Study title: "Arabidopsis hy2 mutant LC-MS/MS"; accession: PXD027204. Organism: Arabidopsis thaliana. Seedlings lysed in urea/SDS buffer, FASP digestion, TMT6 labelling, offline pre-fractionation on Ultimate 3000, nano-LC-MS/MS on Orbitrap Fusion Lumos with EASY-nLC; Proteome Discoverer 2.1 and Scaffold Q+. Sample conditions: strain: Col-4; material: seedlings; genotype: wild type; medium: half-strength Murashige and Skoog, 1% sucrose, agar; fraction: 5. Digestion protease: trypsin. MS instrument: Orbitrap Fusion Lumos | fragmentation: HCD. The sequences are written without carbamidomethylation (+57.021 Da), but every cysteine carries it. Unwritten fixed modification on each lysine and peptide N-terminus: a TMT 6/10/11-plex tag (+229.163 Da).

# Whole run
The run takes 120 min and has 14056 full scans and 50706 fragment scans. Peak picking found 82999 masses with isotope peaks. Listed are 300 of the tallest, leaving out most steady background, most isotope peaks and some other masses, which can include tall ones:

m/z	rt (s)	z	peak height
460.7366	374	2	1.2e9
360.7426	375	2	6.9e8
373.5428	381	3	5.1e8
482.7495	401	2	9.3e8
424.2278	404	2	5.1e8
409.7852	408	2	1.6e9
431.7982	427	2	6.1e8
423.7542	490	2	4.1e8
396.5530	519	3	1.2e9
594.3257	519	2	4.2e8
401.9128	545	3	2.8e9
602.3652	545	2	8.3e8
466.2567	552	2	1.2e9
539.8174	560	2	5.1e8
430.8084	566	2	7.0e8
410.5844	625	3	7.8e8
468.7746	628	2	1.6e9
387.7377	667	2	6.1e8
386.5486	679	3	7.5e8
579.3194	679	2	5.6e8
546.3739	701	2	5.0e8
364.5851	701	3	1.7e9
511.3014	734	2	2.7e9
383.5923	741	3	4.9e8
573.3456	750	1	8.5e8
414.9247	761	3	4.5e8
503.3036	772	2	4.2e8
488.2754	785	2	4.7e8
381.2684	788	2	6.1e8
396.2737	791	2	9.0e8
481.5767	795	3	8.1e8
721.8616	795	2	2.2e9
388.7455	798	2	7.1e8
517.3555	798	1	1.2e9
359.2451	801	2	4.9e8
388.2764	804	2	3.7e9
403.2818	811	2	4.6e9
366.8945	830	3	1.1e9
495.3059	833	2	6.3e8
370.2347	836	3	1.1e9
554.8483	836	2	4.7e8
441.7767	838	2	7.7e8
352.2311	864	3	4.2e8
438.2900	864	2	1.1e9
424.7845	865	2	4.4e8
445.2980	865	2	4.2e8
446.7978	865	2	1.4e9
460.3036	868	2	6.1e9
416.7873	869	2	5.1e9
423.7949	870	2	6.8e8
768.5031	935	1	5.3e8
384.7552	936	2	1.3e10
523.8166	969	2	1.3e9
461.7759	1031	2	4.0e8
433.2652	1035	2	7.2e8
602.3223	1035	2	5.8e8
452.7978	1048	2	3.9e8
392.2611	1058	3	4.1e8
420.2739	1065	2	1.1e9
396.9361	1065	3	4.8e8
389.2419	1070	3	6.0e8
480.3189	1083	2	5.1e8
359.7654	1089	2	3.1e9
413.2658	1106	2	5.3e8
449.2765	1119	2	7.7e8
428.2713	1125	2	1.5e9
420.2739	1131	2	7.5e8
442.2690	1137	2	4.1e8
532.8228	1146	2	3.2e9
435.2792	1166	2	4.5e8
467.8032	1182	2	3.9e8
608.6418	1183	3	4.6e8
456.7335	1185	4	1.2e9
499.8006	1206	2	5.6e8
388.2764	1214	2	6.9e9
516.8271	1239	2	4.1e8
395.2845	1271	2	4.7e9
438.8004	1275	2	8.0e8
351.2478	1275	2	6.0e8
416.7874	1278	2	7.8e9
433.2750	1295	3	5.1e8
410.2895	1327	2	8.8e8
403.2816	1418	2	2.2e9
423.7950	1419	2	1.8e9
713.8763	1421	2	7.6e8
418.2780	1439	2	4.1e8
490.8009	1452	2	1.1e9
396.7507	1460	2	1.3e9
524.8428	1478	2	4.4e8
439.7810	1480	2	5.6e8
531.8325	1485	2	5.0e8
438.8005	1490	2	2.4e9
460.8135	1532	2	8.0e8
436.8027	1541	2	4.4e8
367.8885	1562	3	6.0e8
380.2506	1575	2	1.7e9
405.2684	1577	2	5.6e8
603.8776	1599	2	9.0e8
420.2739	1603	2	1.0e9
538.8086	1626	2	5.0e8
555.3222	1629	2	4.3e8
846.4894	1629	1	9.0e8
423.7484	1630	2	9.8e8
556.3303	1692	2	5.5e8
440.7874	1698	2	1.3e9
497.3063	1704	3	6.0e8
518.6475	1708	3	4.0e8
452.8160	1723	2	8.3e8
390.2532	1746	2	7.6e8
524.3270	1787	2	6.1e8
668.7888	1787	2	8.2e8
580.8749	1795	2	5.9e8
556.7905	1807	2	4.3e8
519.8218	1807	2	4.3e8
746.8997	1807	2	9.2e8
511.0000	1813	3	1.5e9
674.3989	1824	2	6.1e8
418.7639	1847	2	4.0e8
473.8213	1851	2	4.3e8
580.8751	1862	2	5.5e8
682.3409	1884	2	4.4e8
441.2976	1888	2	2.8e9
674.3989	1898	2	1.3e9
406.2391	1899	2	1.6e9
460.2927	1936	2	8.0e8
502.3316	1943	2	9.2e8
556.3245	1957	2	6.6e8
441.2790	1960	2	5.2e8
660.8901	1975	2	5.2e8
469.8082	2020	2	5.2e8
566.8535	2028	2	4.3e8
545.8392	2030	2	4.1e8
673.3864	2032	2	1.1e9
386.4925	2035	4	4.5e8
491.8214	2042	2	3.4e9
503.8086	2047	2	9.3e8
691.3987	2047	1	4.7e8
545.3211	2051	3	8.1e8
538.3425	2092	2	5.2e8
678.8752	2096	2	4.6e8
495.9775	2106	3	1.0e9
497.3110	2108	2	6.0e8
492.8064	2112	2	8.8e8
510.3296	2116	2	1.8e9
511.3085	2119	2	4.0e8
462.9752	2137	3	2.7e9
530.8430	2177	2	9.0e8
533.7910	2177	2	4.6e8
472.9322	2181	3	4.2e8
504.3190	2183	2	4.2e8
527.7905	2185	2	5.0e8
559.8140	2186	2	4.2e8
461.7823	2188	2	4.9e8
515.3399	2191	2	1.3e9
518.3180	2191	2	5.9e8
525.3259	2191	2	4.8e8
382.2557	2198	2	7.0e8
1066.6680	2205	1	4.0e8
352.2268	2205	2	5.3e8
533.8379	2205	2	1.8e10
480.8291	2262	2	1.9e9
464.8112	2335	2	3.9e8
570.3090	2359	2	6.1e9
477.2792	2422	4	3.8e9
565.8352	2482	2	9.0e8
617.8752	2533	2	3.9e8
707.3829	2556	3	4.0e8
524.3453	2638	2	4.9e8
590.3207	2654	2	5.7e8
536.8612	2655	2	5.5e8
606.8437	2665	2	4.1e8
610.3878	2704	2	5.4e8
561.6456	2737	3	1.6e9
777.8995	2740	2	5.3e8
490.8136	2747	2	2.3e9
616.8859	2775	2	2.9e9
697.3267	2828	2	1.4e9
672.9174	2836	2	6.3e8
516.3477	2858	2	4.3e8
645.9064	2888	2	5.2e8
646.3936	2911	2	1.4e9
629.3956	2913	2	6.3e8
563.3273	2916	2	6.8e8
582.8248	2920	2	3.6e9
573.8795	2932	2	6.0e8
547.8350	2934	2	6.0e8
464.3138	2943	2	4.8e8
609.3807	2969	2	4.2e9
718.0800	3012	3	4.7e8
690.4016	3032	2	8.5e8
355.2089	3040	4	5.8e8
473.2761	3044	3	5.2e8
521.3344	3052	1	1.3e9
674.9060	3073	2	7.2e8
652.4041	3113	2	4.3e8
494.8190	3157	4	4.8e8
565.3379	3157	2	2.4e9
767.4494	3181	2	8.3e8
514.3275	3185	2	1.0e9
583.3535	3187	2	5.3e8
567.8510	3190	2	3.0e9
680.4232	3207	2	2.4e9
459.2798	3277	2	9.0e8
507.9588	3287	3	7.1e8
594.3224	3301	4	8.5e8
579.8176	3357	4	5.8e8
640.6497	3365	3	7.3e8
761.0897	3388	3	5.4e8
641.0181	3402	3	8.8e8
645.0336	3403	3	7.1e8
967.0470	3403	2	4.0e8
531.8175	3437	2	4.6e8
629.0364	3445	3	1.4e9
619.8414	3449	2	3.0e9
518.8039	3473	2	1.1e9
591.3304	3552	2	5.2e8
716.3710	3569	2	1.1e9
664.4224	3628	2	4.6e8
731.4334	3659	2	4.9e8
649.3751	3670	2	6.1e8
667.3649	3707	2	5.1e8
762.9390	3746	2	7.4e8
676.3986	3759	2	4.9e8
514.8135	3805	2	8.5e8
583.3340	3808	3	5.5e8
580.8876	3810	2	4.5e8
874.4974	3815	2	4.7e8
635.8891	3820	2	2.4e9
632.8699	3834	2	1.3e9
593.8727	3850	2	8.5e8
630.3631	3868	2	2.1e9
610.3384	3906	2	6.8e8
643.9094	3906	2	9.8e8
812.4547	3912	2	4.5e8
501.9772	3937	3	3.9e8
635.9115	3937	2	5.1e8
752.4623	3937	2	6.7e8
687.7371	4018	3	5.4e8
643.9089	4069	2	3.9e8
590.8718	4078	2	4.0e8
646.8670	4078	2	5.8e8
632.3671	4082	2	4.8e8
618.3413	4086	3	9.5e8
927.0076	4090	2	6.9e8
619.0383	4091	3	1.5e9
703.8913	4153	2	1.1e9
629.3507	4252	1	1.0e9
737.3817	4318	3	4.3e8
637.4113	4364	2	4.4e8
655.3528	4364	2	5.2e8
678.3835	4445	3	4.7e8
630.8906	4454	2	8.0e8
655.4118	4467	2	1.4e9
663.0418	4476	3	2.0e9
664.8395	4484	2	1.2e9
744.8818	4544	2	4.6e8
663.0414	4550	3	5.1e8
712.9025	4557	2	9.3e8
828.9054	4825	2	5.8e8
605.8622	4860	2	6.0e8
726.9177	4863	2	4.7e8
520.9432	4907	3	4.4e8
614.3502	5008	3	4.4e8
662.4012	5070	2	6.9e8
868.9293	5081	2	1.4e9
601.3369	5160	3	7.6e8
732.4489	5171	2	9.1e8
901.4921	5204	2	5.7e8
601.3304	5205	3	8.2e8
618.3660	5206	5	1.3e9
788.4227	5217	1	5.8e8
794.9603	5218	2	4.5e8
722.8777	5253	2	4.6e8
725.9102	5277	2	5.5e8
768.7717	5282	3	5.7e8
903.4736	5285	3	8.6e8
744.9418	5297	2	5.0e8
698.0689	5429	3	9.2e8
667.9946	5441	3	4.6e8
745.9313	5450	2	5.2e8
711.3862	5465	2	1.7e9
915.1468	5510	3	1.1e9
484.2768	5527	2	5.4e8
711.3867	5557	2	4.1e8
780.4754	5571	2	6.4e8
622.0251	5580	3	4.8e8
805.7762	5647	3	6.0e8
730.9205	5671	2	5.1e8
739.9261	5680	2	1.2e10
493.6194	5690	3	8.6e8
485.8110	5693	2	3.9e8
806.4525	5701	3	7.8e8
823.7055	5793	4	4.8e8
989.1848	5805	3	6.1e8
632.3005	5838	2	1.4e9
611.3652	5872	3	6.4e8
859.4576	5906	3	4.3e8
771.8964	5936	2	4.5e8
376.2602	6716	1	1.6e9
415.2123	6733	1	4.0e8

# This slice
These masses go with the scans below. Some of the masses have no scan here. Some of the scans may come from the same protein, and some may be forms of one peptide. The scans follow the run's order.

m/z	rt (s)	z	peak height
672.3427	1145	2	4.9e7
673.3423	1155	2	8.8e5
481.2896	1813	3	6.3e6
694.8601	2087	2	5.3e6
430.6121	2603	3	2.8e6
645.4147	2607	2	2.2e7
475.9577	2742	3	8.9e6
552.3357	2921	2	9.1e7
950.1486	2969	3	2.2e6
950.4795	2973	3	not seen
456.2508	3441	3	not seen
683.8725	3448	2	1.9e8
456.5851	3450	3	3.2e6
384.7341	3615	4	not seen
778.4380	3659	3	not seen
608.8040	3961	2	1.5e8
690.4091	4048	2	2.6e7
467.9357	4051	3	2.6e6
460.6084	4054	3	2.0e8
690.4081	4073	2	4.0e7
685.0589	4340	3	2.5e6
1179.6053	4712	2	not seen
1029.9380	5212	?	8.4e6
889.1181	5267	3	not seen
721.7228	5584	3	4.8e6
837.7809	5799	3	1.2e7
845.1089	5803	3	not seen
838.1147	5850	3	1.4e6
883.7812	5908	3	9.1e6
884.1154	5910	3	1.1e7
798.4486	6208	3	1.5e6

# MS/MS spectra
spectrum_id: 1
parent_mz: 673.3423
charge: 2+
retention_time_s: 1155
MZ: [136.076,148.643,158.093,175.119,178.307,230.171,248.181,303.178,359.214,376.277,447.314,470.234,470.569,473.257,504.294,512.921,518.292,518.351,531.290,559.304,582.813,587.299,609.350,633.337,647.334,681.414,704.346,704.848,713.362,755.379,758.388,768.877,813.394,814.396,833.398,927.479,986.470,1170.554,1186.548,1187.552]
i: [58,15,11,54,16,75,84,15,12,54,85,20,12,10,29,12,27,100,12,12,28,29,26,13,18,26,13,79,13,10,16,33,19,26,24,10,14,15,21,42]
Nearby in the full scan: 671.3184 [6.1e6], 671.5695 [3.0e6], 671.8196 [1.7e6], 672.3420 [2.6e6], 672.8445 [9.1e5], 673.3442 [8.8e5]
Top candidate: ENNPELAGDR selected as M+2, likely
Annotation: 158.09 [y1-NH3]; 175.12 [y1]; 230.17 [whole tag]; 359.21 [b1]; 473.26 [b2]; 531.29 [y5]; 559.30 [a3]; 587.30 [b3]; 813.39 [b5]; 814.40 [b5 M+1]

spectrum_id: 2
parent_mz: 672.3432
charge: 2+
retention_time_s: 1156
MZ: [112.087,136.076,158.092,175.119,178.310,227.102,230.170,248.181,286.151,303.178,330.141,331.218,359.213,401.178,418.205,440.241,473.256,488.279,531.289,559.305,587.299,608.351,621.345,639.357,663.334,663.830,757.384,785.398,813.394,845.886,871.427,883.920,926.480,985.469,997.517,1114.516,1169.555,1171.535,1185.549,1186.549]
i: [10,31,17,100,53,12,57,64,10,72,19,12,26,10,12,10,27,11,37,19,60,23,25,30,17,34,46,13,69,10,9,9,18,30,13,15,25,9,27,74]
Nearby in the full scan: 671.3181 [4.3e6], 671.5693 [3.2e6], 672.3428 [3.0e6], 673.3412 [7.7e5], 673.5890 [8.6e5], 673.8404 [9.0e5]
Top candidate: ENNPELAGDR, confident
Annotation: 112.09 [imm R-NH3]; 158.09 [y1-NH3]; 175.12 [y1]; 227.10 [PE internal]; 230.17 [whole tag]; 330.14 [y3-NH3]; 331.22 [a1]; 359.21 [b1]; 401.18 [y4-NH3]; 418.21 [y4]; 473.26 [b2]; 531.29 [y5]; 559.31 [a3]; 587.30 [b3]; 663.33 [prec-H2O++]; 663.83 [prec-NH3++]; 757.38 [y7]; 785.40 [a5]; 813.39 [b5]; 871.43 [y8]; 926.48 [b6]; 985.47 [y9]; 997.52 [b7]; 1169.56 [b9]

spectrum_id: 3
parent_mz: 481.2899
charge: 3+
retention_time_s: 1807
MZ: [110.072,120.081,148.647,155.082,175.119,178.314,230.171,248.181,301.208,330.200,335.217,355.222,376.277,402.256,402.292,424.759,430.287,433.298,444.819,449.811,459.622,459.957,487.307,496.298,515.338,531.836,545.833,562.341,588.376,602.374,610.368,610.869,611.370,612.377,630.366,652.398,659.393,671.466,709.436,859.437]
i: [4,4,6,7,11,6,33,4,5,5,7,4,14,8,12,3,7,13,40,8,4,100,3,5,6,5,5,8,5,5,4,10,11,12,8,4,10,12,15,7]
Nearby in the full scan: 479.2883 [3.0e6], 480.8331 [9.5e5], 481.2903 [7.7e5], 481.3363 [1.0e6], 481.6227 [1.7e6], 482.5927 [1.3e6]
Top candidate: TVM(+15.99)RPPQVLR, confident
Annotation: 175.12 [y1]; 230.17 [whole tag]; 355.22 [y6++]; 402.29 [a2]; 424.76 [y7-NH3++]; 430.29 [b2]; 459.96 [prec-CH4SO+++]; 709.44 [y6]

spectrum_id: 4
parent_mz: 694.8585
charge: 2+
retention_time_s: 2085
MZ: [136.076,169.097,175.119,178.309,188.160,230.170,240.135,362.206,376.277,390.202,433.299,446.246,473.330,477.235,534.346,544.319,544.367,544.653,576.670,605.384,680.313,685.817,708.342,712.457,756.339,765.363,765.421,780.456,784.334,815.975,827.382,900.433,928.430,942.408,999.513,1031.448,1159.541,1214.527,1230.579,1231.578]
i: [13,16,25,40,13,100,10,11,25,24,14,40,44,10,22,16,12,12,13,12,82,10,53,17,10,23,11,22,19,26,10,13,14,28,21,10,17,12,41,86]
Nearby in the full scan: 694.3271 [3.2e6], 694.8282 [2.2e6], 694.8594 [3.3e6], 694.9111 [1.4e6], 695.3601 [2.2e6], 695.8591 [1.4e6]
Top candidate: CSFCATGK, confident
Annotation: 230.17 [whole tag]; 362.21 [a1]; 376.28 [y1]; 390.20 [b1]; 433.30 [y2]; 477.24 [b2]; 534.35 [y3]; 605.38 [y4]; 756.34 [a4]; 765.42 [y5]; 784.33 [b4]; 999.51 [y7]

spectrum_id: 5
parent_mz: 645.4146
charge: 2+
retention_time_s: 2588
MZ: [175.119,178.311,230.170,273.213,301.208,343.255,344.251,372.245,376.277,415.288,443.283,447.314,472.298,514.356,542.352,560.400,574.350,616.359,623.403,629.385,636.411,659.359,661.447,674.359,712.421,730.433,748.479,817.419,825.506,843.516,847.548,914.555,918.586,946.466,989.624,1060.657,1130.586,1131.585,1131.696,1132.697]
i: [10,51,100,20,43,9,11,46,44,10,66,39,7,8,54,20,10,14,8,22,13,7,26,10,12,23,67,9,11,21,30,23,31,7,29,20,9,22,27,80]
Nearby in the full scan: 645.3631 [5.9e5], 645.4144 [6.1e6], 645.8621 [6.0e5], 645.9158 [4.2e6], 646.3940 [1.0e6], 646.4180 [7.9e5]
Top candidate: AAAVSTLAK, confident
Annotation: 230.17 [whole tag]; 273.21 [a1]; 301.21 [b1]; 344.25 [a2]; 372.25 [b2]; 376.28 [y1]; 415.29 [a3]; 443.28 [b3]; 447.31 [y2]; 514.36 [a4]; 542.35 [b4]; 560.40 [y3]; 629.39 [b5]; 636.41 [prec-H2O++]; 661.45 [y4]; 712.42 [b6-H2O]; 730.43 [b6]; 748.48 [y5]; 825.51 [b7-H2O]; 843.52 [b7]; 847.55 [y6]; 914.56 [b8]; 918.59 [y7]; 989.62 [y8]

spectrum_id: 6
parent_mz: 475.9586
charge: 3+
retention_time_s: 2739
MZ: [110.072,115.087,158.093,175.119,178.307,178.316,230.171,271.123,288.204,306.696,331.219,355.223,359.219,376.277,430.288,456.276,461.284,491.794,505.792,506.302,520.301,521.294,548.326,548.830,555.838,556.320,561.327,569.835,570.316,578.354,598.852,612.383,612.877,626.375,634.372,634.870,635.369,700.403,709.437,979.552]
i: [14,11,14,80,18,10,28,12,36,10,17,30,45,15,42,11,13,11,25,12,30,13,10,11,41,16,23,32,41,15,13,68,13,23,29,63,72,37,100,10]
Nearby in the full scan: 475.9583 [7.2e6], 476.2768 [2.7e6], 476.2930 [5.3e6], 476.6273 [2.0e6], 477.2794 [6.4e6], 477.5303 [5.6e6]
Relative to scan 3, this peptide measures about 15.99 Da lighter. Recurring here: that scan's b2, y1, y6 and y6++.
Top candidate: TVMRPPQVLR, confident
Annotation: 158.09 [y1-NH3]; 175.12 [y1]; 230.17 [whole tag]; 288.20 [y2]; 306.70 [y5++]; 331.22 [b1]; 355.22 [y6++]; 359.22 [b4++]; 430.29 [b2]; 456.28 [b6++]; 520.30 [b7++]; 548.33 [y9++]; 548.83 [y9++ M+1]; 561.33 [b3]; 569.84 [b8++]; 612.38 [y5]; 626.38 [b9++]; 700.40 [b4-NH3]; 709.44 [y6]; 979.55 [y8-NH3]

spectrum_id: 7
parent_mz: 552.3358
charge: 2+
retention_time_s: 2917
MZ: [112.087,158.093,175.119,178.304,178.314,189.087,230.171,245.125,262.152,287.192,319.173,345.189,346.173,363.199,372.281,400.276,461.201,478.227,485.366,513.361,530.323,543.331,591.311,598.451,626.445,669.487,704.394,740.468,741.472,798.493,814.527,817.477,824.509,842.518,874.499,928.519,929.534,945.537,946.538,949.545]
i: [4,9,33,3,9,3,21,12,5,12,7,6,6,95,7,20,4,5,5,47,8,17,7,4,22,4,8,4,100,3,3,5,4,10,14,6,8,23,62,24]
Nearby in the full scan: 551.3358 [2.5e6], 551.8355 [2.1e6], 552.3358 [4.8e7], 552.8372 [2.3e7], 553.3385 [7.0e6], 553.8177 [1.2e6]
Top candidate: GLLIDTSR, confident
Annotation: 112.09 [imm R-NH3]; 158.09 [y1-NH3]; 175.12 [y1]; 189.09 [TS internal]; 230.17 [whole tag]; 245.13 [y2-NH3]; 262.15 [y2]; 287.19 [b1]; 345.19 [y3-H2O]; 346.17 [y3-NH3]; 363.20 [y3]; 372.28 [a2]; 400.28 [b2]; 461.20 [y4-NH3]; 478.23 [y4]; 485.37 [a3]; 513.36 [b3]; 543.33 [prec-H2O++]; 591.31 [y5]; 598.45 [a4]; 626.45 [b4]; 704.39 [y6]; 741.47 [b5]; 814.53 [a6]; 817.48 [y7]; 824.51 [b6-H2O]; 842.52 [b6]

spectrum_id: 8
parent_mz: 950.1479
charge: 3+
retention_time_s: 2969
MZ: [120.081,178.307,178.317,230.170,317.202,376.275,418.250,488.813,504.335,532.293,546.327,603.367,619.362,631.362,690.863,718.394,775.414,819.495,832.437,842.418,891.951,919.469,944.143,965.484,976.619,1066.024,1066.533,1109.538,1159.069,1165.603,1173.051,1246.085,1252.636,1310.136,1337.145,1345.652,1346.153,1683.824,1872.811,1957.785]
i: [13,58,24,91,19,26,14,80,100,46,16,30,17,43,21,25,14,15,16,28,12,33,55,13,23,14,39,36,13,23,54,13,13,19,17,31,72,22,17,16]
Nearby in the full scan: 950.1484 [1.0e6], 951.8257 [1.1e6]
Top candidate: STNVSGGSFVSSECEDKDGAK, confident
Annotation: 120.08 [imm F]; 230.17 [whole tag]; 317.20 [b1]; 376.28 [y1]; 418.25 [b2]; 488.81 [y5++]; 504.34 [y3]; 532.29 [b3]; 546.33 [y6++]; 603.37 [a4]; 619.36 [y4]; 631.36 [b4]; 690.86 [y8++]; 718.39 [b5]; 775.41 [b6]; 832.44 [b7]; 842.42 [y11++]; 891.95 [y12++]; 919.47 [b8]; 944.14 [prec-H2O+++]; 965.48 [y13++]; 976.62 [y5]; 1066.02 [y16++]; 1066.53 [b9]; 1109.54 [y17++]; 1159.07 [y18++]; 1165.60 [b10]; 1173.05 [b18++]; 1252.64 [b11]; 1683.82 [y11]; 1872.81 [b16]

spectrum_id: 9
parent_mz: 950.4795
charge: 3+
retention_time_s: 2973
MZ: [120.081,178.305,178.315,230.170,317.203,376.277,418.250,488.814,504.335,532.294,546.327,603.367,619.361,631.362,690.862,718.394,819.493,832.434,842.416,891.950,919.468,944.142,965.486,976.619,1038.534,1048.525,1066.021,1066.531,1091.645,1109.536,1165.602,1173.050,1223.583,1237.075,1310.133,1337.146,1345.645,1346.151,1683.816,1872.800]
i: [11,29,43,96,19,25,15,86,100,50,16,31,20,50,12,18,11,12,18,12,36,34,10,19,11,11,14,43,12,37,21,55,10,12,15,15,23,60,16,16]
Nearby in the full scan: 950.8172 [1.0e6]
Top candidate: STNVSGGSFVSSECEDKDGAK selected as M+1, confident
Annotation: 120.08 [imm F]; 230.17 [whole tag]; 317.20 [b1]; 376.28 [y1]; 418.25 [b2]; 488.81 [y5++]; 504.34 [y3]; 532.29 [b3]; 546.33 [y6++]; 603.37 [a4]; 619.36 [y4]; 631.36 [b4]; 690.86 [y8++]; 718.39 [b5]; 832.43 [b7]; 842.42 [y11++]; 891.95 [y12++]; 919.47 [b8]; 944.14 [prec-H2O+++]; 965.49 [y13++]; 976.62 [y5]; 1038.53 [a9]; 1048.53 [b9-H2O]; 1066.02 [y16++]; 1066.53 [b9]; 1091.65 [y6]; 1109.54 [y17++]; 1165.60 [b10]; 1173.05 [b18++]; 1237.08 [b20++]; 1683.82 [y11]; 1872.80 [b16]

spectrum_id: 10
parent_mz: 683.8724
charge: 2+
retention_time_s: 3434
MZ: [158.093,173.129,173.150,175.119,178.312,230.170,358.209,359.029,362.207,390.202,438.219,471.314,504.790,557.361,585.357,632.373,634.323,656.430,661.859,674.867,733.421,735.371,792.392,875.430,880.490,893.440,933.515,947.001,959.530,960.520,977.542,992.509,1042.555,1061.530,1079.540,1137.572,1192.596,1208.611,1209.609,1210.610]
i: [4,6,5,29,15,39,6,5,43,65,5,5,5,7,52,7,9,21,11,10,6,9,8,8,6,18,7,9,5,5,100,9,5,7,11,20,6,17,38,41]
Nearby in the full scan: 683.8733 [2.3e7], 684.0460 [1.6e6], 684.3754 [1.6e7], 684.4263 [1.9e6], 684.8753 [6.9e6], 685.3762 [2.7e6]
Top candidate: CPFTGTVSIR, confident
Annotation: 158.09 [y1-NH3]; 175.12 [y1]; 230.17 [whole tag]; 358.21 [y3-NH3]; 362.21 [a1]; 390.20 [b1]; 632.37 [y6]; 634.32 [b3]; 674.87 [prec-H2O++]; 733.42 [y7]; 735.37 [b4]; 792.39 [b5]; 875.43 [b6-H2O]; 880.49 [y8]; 893.44 [b6]; 959.53 [y9-H2O]; 960.52 [y9-NH3]; 977.54 [y9]; 992.51 [b7]; 1061.53 [b8-H2O]; 1079.54 [b8]

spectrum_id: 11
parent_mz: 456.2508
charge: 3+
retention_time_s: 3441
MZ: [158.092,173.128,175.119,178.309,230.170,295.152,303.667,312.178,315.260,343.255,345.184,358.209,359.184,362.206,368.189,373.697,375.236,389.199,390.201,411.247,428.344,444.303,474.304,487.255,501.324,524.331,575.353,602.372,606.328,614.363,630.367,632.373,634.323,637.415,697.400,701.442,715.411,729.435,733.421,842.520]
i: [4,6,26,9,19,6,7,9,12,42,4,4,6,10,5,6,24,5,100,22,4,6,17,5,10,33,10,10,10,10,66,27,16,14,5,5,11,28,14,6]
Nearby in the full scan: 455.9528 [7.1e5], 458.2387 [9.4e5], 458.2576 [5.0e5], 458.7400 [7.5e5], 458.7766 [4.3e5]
Same neutral mass as scan 10, in a different charge state and at about the same time. Shared peaks include scan 10's b1, b3, y1, y6 and y7.
Top candidate: CPFTGTVSIR, confident
Annotation: 158.09 [y1-NH3]; 175.12 [y1]; 230.17 [whole tag]; 358.21 [y3-NH3]; 362.21 [a1]; 375.24 [y3]; 390.20 [b1]; 474.30 [y4]; 487.26 [b2]; 575.35 [y5]; 606.33 [a3]; 614.36 [y6-H2O]; 632.37 [y6]; 634.32 [b3]; 715.41 [y7-H2O]; 733.42 [y7]

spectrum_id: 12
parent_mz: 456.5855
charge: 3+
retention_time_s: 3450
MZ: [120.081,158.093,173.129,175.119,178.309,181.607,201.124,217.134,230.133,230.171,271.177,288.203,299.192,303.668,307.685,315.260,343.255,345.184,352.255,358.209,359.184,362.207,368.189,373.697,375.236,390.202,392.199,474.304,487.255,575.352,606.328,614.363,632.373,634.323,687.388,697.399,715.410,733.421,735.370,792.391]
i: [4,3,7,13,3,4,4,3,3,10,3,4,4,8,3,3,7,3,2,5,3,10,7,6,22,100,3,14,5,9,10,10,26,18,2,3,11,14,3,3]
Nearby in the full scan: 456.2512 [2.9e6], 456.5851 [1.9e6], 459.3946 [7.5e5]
Top candidate: CPFTGTVSIR selected as M+1, confident
Annotation: 120.08 [imm F]; 158.09 [y1-NH3]; 173.13 [TV-CO internal]; 175.12 [y1]; 201.12 [TV internal]; 230.17 [whole tag]; 271.18 [y2-NH3]; 288.20 [y2]; 307.69 [y6-H2O++]; 358.21 [y3-NH3]; 362.21 [a1]; 375.24 [y3]; 390.20 [b1]; 474.30 [y4]; 487.26 [b2]; 575.35 [y5]; 606.33 [a3]; 614.36 [y6-H2O]; 632.37 [y6]; 634.32 [b3]; 715.41 [y7-H2O]; 733.42 [y7]; 735.37 [b4]; 792.39 [b5]

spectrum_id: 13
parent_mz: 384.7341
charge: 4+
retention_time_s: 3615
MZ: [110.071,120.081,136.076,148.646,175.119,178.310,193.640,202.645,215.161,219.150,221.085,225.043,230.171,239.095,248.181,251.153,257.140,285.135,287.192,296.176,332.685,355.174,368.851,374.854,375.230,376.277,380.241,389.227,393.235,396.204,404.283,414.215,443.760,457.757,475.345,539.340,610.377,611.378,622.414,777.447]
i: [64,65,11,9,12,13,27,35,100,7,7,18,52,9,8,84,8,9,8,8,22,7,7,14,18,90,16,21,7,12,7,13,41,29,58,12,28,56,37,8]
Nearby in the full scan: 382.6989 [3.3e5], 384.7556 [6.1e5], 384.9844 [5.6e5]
Top candidate: RDYLHFVK, confident
Annotation: 110.07 [imm H]; 120.08 [imm F]; 136.08 [imm Y]; 193.64 [b1++]; 230.17 [whole tag]; 251.15 [b2++]; 257.14 [HF-CO internal]; 285.14 [HF internal]; 332.69 [b3++]; 376.28 [y1]; 380.24 [y4++]; 389.23 [b4++]; 414.22 [YLH internal]; 457.76 [b5++]; 475.35 [y2]; 622.41 [y3]; 777.45 [b4]

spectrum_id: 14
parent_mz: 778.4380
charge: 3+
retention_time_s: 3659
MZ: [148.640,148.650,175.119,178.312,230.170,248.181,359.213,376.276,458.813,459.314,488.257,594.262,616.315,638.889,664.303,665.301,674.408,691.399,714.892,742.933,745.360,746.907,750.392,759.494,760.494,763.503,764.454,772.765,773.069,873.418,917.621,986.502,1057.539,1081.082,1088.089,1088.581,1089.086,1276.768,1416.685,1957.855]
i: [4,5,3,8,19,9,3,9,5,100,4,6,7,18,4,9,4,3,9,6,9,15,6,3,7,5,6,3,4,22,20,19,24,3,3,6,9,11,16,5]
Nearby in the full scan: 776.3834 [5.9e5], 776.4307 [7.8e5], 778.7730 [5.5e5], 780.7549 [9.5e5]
Top candidate: EEQEQLAPFDPSKK, confident
Annotation: 230.17 [whole tag]; 359.21 [b1]; 376.28 [y1]; 459.31 [y4++]; 488.26 [b2]; 616.32 [b3]; 638.89 [y7++]; 674.41 [y8++]; 745.36 [b4]; 772.77 [prec-NH3+++]; 873.42 [b5]; 917.62 [y4]; 986.50 [b6]; 1057.54 [b7]; 1276.77 [y7]; 1416.69 [b10]

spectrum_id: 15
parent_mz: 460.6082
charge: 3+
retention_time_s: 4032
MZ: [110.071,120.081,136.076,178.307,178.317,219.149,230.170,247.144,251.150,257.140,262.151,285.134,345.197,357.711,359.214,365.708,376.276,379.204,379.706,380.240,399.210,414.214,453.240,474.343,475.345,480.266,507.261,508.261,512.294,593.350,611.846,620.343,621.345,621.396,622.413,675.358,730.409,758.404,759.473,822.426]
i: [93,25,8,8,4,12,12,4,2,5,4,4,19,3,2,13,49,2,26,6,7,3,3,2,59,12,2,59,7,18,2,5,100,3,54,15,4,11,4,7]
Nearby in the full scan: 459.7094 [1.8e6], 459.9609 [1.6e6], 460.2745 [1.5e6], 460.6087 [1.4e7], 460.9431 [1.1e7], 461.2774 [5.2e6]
Compared with scan 13, the neutral mass is about 156.10 Da lighter. The peaks in common include scan 13's y1, y2, y3 and y4++. Shifted by that mass, divided by the ion's charge: scan 13's b4 to 621.35 (b3 here), b5++ to 379.71 (b4++ here).
Top candidate: DYLHFVK, confident
Annotation: 110.07 [imm H]; 120.08 [imm F]; 136.08 [imm Y]; 219.15 [FV-CO internal]; 230.17 [whole tag]; 247.14 [FV internal]; 251.15 [LH internal]; 257.14 [HF-CO internal]; 285.13 [HF internal]; 345.20 [b1]; 376.28 [y1]; 379.71 [b4++]; 380.24 [y4++]; 414.21 [YLH internal]; 453.24 [b5++]; 475.35 [y2]; 480.27 [a2]; 508.26 [b2]; 593.35 [a3]; 621.35 [b3]; 622.41 [y3]; 730.41 [a4]; 758.40 [b4]; 759.47 [y4]

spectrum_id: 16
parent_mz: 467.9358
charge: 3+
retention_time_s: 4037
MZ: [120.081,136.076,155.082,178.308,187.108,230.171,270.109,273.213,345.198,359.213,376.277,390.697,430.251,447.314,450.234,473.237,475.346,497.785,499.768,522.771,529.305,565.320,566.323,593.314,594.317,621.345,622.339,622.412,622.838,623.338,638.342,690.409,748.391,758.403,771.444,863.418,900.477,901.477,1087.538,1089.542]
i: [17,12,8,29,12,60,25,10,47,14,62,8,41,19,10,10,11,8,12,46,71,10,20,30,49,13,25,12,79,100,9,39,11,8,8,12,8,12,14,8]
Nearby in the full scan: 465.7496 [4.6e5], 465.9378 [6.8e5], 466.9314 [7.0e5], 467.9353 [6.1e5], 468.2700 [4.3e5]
Top candidate: none found

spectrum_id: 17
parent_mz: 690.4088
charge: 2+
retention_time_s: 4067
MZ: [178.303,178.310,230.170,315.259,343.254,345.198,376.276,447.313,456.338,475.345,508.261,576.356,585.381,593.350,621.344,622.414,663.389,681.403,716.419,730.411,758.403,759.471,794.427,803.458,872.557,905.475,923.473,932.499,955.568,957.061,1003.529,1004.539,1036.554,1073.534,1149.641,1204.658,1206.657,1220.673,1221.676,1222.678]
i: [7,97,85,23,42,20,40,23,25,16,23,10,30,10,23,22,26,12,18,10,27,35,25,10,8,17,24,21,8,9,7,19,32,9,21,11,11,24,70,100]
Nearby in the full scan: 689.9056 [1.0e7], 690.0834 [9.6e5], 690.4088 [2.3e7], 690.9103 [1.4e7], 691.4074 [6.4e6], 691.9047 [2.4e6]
The same neutral mass as scan 15, at another charge. The peaks in common include that scan's b1, b2, b3, b4, y1, y2, y3 and y4.
Top candidate: DYLHFVK, probable
Annotation: 230.17 [whole tag]; 345.20 [b1]; 376.28 [y1]; 475.35 [y2]; 508.26 [b2]; 593.35 [a3]; 621.34 [b3]; 622.41 [y3]; 681.40 [prec-H2O++]; 730.41 [a4]; 758.40 [b4]; 759.47 [y4]; 872.56 [y5]; 905.48 [b5]; 1004.54 [b6]
Probably co-isolated: LLEMSEAK (2+, m/z 689.91): 447.31 [y2]; 456.34 [b2]; 576.36 [y3]; 585.38 [b3]; 663.39 [y4]; 716.42 [b4]; 794.43 [y5]; 803.46 [b5]; 923.47 [y6]; 932.50 [b6]; 1003.53 [b7]; 1036.55 [y7]

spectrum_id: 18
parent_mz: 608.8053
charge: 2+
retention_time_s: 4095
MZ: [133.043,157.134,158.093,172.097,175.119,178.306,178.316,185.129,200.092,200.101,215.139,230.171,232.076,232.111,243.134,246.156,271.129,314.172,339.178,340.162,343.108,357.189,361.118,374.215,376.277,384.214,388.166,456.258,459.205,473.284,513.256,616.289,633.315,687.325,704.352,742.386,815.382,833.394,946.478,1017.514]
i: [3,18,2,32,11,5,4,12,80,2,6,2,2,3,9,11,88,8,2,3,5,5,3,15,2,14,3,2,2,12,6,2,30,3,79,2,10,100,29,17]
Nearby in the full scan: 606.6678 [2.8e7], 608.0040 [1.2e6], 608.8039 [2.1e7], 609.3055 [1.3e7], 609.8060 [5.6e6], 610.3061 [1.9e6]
Top candidate: not identified

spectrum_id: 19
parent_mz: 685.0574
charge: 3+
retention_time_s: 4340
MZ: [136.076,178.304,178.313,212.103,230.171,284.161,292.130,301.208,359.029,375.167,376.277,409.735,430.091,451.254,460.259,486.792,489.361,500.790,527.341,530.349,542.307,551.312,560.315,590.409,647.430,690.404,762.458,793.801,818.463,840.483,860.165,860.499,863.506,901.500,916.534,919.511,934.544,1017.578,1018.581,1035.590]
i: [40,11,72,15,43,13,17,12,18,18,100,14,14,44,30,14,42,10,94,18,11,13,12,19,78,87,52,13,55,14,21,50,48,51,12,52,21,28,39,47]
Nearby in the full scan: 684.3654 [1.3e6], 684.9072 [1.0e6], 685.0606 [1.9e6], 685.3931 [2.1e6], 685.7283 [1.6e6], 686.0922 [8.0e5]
Top candidate: SPIYQTVTATDGTIK, confident
Annotation: 136.08 [imm Y]; 230.17 [whole tag]; 292.13 [YQ internal]; 376.28 [y1]; 489.36 [y2]; 527.34 [b3]; 590.41 [y3]; 647.43 [y4]; 690.40 [b4]; 762.46 [y5]; 818.46 [b5]; 863.51 [y6]; 901.50 [b6-H2O]; 916.53 [y7-H2O]; 919.51 [b6]; 934.54 [y7]; 1017.58 [y8-H2O]; 1018.58 [b7]; 1035.59 [y8]

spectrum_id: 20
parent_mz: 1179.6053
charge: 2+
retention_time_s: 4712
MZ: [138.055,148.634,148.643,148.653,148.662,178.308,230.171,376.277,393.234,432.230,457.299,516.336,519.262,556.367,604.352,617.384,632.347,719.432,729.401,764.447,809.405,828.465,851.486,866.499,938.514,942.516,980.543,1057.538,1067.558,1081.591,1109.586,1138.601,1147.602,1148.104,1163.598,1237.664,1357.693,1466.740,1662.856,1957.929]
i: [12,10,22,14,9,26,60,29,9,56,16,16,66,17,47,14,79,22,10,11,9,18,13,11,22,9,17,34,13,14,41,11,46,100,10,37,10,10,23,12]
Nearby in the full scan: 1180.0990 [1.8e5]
Top candidate: SDSLPVNDGLESSFTGM(+15.99)K, probable
Annotation: 230.17 [whole tag]; 376.28 [y1]; 432.23 [b2]; 516.34 [y3-CH4SO]; 519.26 [b3]; 604.35 [a4]; 617.38 [y4-CH4SO]; 632.35 [b4]; 729.40 [b5]; 764.45 [y5-CH4SO]; 828.47 [b6]; 851.49 [y6-CH4SO]; 938.51 [y7-CH4SO]; 942.52 [b7]; 1057.54 [b8]; 1067.56 [y8-CH4SO]; 1147.60 [prec-CH4SO++]; 1148.10 [prec-CH4SO++ M+1]; 1237.66 [y10-CH4SO]; 1466.74 [y12-CH4SO]; 1662.86 [y14-CH4SO]

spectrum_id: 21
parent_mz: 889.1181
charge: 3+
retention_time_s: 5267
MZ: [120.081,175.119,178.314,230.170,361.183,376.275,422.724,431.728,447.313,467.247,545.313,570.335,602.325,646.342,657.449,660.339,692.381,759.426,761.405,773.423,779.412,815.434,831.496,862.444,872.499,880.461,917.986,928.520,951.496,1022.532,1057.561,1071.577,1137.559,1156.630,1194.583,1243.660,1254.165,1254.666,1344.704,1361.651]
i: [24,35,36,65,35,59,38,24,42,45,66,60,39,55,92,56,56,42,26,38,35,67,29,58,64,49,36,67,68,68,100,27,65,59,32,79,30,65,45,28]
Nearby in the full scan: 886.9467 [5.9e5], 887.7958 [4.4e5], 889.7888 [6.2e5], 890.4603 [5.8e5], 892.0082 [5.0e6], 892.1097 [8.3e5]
Top candidate: AVMDLLGM(+15.99)QTCEGTETIPLNAR, probable
Annotation: 175.12 [y1]; 230.17 [whole tag]; 570.34 [y5]; 646.34 [b4]; 759.43 [b5]; 1071.58 [y10]
Probably co-isolated: SEVFSTAADGQTSVEINVLQGER (3+, m/z 889.46): 361.18 [y3]; 545.31 [b3]; 602.33 [y5]; 692.38 [b4]; 779.41 [b5]; 815.43 [y7]; 880.46 [b6]; 928.52 [y8]; 951.50 [b7]; 1022.53 [b8]; 1057.56 [y9]; 1137.56 [b9]; 1156.63 [y10]; 1194.58 [b10]; 1243.66 [y11]; 1344.70 [y12]

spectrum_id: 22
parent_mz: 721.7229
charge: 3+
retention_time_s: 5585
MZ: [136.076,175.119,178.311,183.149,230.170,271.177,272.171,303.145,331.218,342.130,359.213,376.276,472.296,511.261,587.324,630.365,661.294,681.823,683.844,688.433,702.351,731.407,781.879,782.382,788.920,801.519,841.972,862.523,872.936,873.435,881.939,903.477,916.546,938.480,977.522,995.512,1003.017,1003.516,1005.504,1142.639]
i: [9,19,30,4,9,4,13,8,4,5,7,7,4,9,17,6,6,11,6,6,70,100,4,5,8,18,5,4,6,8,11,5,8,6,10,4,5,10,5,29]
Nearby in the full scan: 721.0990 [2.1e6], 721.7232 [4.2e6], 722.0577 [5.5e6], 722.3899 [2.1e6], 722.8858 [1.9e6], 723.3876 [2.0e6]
Top candidate: ELDDYRPEDISLSLLR, confident
Annotation: 136.08 [imm Y]; 175.12 [y1]; 230.17 [whole tag]; 271.18 [y2-NH3]; 331.22 [a1]; 342.13 [PED internal]; 359.21 [b1]; 472.30 [b2]; 511.26 [b6++]; 587.32 [b3]; 681.82 [b9++]; 688.43 [y6]; 702.35 [b4]; 731.41 [y12++]; 781.88 [b11++]; 782.38 [b11++ M+1]; 788.92 [y13++]; 801.52 [y7]; 872.94 [b13-H2O++]; 873.44 [b13-H2O++ M+1]; 881.94 [b13++]; 916.55 [y8]; 938.48 [b14++]; 1142.64 [y10]

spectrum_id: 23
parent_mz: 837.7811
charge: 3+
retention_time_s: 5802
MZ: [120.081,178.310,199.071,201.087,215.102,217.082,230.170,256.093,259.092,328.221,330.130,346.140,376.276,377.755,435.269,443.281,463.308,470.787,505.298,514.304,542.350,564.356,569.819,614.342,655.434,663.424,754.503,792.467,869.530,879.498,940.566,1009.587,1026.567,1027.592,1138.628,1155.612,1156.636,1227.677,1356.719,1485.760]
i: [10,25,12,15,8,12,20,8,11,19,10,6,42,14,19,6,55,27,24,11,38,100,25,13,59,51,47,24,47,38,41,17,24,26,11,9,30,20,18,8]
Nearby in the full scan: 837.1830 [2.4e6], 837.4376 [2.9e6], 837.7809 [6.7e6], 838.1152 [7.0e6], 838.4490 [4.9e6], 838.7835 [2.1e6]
Top candidate: VNVIVDASEAEEFSEVTSK, confident
Annotation: 120.08 [imm F]; 199.07 [SE-H2O internal]; 201.09 [EA internal]; 215.10 [VD internal]; 217.08 [SE internal]; 230.17 [whole tag]; 259.09 [EE internal]; 330.13 [EAE internal]; 376.28 [y1]; 443.28 [b2]; 463.31 [y2]; 542.35 [b3]; 564.36 [y3]; 655.43 [b4]; 663.42 [y4]; 754.50 [b5]; 792.47 [y5]; 869.53 [b6]; 879.50 [y6]; 940.57 [b7]; 1009.59 [b8-H2O]; 1026.57 [y7]; 1027.59 [b8]; 1138.63 [b9-H2O]; 1155.61 [y8]; 1156.64 [b9]; 1227.68 [b10]; 1356.72 [b11]; 1485.76 [b12]

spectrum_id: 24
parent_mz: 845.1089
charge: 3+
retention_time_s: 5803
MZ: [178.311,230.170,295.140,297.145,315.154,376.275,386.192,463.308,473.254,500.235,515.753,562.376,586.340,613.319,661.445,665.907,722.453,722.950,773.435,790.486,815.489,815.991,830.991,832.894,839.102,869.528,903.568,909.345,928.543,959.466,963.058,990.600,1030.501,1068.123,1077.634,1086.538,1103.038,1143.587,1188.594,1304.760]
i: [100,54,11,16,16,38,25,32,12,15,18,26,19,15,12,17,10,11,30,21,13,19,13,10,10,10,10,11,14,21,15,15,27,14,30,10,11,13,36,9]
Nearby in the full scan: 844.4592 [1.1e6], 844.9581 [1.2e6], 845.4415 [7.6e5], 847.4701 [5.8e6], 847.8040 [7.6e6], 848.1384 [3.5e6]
Top candidate: VNVIVDASEAEEFSEVTSK + a sodium ion in place of a proton (+21.982 Da) (site open), unlikely
Annotation: 230.17 [whole tag]; 376.28 [y1]; 463.31 [y2]; 832.89 [y13++]; 839.10 [prec-H2O+++]; 869.53 [b6]; 1103.04 [y18++]

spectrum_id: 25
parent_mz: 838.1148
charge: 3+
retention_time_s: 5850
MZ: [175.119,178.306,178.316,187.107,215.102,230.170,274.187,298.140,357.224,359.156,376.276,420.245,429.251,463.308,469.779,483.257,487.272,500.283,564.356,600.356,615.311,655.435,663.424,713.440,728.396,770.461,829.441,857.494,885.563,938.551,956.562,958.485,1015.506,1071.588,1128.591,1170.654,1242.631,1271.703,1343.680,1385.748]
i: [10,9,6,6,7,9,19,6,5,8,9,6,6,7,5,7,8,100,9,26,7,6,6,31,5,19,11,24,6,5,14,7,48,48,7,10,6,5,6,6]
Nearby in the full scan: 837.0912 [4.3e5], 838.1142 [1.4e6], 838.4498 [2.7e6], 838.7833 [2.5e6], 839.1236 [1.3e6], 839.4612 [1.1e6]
Top candidate: VNVIVDASEAEEFSEVTSK selected as M+1, likely; or VNVIVDSAEAEEFSEVTSK selected as M+1, unlikely
Two adjacent residues could be the other way round.
Annotation for the first candidate: 230.17 [whole tag]; 376.28 [y1]; 463.31 [y2]; 564.36 [y3]; 655.44 [b4]; 663.42 [y4]

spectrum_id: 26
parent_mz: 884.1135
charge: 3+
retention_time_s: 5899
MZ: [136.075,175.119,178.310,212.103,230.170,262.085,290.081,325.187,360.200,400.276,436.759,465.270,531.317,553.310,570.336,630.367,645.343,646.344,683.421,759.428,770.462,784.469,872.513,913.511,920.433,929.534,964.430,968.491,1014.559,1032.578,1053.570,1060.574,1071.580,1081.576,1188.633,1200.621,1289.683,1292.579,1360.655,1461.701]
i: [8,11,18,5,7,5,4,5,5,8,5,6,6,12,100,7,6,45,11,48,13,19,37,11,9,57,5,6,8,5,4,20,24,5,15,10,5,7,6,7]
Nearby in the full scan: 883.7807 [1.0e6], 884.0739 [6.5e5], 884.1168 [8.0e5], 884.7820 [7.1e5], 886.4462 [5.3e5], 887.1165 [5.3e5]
Top candidate: AVMDLLGMQTCEGTETIPLNAR selected as M+1, confident
Annotation: 175.12 [y1]; 230.17 [whole tag]; 262.09 [TC internal]; 290.08 [CE internal]; 325.19 [PLN internal]; 360.20 [y3]; 400.28 [b2]; 531.32 [b3]; 553.31 [y5-NH3]; 570.34 [y5]; 646.34 [b4]; 683.42 [y6]; 759.43 [b5]; 784.47 [y7]; 872.51 [b6]; 913.51 [y8]; 929.53 [b7]; 1014.56 [y9]; 1032.58 [a8]; 1053.57 [y10-H2O]; 1060.57 [b8]; 1071.58 [y10]; 1188.63 [b9]; 1200.62 [y11]; 1289.68 [b10]; 1360.66 [y12]; 1461.70 [y13]

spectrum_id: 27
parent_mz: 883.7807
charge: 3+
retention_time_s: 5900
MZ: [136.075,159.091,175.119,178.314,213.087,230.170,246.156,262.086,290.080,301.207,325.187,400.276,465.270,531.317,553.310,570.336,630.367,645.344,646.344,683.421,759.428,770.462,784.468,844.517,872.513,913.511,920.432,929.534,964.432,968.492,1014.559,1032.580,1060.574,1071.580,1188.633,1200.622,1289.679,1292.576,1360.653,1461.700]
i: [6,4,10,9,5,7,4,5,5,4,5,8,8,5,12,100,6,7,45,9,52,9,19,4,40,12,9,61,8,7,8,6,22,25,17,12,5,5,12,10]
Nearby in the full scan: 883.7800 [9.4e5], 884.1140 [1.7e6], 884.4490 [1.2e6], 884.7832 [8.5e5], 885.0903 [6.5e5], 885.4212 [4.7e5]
Compared with scan 21, this peptide measures about 16.01 Da lighter. Shared peaks include scan 21's b4, b5, y1, y5 and y10.
Top candidate: AVMDLLGMQTCEGTETIPLNAR, confident
Annotation: 175.12 [y1]; 230.17 [whole tag]; 246.16 [y2]; 262.09 [TC internal]; 290.08 [CE internal]; 301.21 [b1]; 325.19 [PLN internal]; 400.28 [b2]; 531.32 [b3]; 553.31 [y5-NH3]; 570.34 [y5]; 646.34 [b4]; 683.42 [y6]; 759.43 [b5]; 784.47 [y7]; 844.52 [a6]; 872.51 [b6]; 913.51 [y8]; 929.53 [b7]; 1014.56 [y9]; 1032.58 [a8]; 1060.57 [b8]; 1071.58 [y10]; 1188.63 [b9]; 1200.62 [y11]; 1289.68 [b10]; 1360.65 [y12]; 1461.70 [y13]

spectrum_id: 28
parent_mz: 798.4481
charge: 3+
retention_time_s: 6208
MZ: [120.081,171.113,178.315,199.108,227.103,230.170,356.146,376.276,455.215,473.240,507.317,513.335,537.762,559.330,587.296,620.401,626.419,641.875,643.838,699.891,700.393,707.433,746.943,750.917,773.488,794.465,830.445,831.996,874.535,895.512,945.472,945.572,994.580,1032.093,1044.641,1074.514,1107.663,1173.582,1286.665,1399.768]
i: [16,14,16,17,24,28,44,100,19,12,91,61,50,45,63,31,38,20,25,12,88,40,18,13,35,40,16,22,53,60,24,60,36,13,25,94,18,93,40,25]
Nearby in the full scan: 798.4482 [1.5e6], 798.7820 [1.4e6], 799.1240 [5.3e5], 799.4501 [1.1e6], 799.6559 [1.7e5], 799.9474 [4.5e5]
Top candidate: ELSPSSDEVIIVTSSLMK, confident
Annotation: 230.17 [whole tag]; 376.28 [y1]; 507.32 [y2]; 559.33 [b3]; 620.40 [y3]; 707.43 [y4]; 794.47 [y5]; 830.45 [b6]; 895.51 [y6]; 945.47 [b7]; 994.58 [y7]; 1074.51 [b8]; 1107.66 [y8]; 1173.58 [b9]; 1286.67 [b10]

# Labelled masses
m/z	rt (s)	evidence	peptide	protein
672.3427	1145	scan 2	ENNPELAGDR	EIF2B
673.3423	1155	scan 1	ENNPELAGDR selected as M+2 (uncertain)	EIF2B, if the peptide is right
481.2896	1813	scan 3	TVM(+15.99)RPPQVLR	EIF2B
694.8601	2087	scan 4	CSFCATGK	Radical SAM superfamily protein (F4IVY6)
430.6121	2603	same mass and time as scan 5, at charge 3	AAAVSTLAK	At4g34450
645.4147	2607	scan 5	AAAVSTLAK	At4g34450
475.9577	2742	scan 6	TVMRPPQVLR	EIF2B
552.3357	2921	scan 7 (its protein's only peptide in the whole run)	GLLIDTSR	HEXO1 (or a close relative) (rests on one peptide)
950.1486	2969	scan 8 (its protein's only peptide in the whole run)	STNVSGGSFVSSECEDKDGAK	ALKBH1C (rests on one peptide)
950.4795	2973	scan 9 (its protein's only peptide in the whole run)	STNVSGGSFVSSECEDKDGAK selected as M+1	ALKBH1C (rests on one peptide)
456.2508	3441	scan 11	CPFTGTVSIR	RPS11A (or a close relative)
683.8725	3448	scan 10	CPFTGTVSIR	RPS11A (or a close relative)
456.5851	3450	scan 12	CPFTGTVSIR selected as M+1	RPS11A (or a close relative)
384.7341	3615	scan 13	RDYLHFVK	RPS11A (or a close relative)
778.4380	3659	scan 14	EEQEQLAPFDPSKK	EIF2B
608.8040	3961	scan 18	no label	-
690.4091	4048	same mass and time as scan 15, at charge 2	DYLHFVK	RPS11A (or a close relative)
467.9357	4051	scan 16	no label	-
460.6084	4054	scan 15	DYLHFVK	RPS11A (or a close relative)
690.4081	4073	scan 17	DYLHFVK	RPS11A (or a close relative)
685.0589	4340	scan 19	SPIYQTVTATDGTIK	Radical SAM superfamily protein (F4IVY6)
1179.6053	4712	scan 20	SDSLPVNDGLESSFTGM(+15.99)K	EIF2B
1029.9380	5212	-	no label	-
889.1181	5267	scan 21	AVMDLLGM(+15.99)QTCEGTETIPLNAR	At4g34450
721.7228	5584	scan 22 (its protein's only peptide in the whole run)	ELDDYRPEDISLSLLR	PANK2 (rests on one peptide)
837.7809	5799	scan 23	VNVIVDASEAEEFSEVTSK	At4g34450
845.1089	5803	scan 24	VNVIVDASEAEEFSEVTSK plus a sodium ion in place of a proton (+21.982 Da), site not determined (only a guess)	At4g34450, if the peptide is right
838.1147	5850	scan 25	VNVIVDASEAEEFSEVTSK selected as M+1 (uncertain)	At4g34450, if the peptide is right
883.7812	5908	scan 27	AVMDLLGMQTCEGTETIPLNAR	At4g34450
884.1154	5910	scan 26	AVMDLLGMQTCEGTETIPLNAR selected as M+1	At4g34450
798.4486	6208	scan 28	ELSPSSDEVIIVTSSLMK	At4g34450

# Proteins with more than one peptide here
- Scans 2, 3, 6, 14 and 20: 4 peptides of Eukaryotic translation initiation factor 2 subunit beta (EIF2B, Q41969). These scans cover residues 10-23, 47-64, 131-140 and 143-152 of its 268 residues. Scan 1 may belong here too.
- Scans 4 and 19: 2 peptides of Radical SAM superfamily protein (At2g39670, F4IVY6). These scans cover residues 128-142 and 184-191 of its 431 residues.
- Scans 5, 21, 23, 26, 27 and 28: 4 peptides of Coatomer subunit gamma (At4g34450, Q0WW26). These scans cover residues 96-113, 494-502, 685-703 and 811-832 of its 886 residues. Scans 24 and 25 may belong here too.
- Scans 10, 11, 12, 13, 15 and 17: 3 peptides of Small ribosomal subunit protein uS17z (RPS11A, P16181). These scans cover residues 59-68 and 89-96 of its 160 residues. Each could also come from a close relative.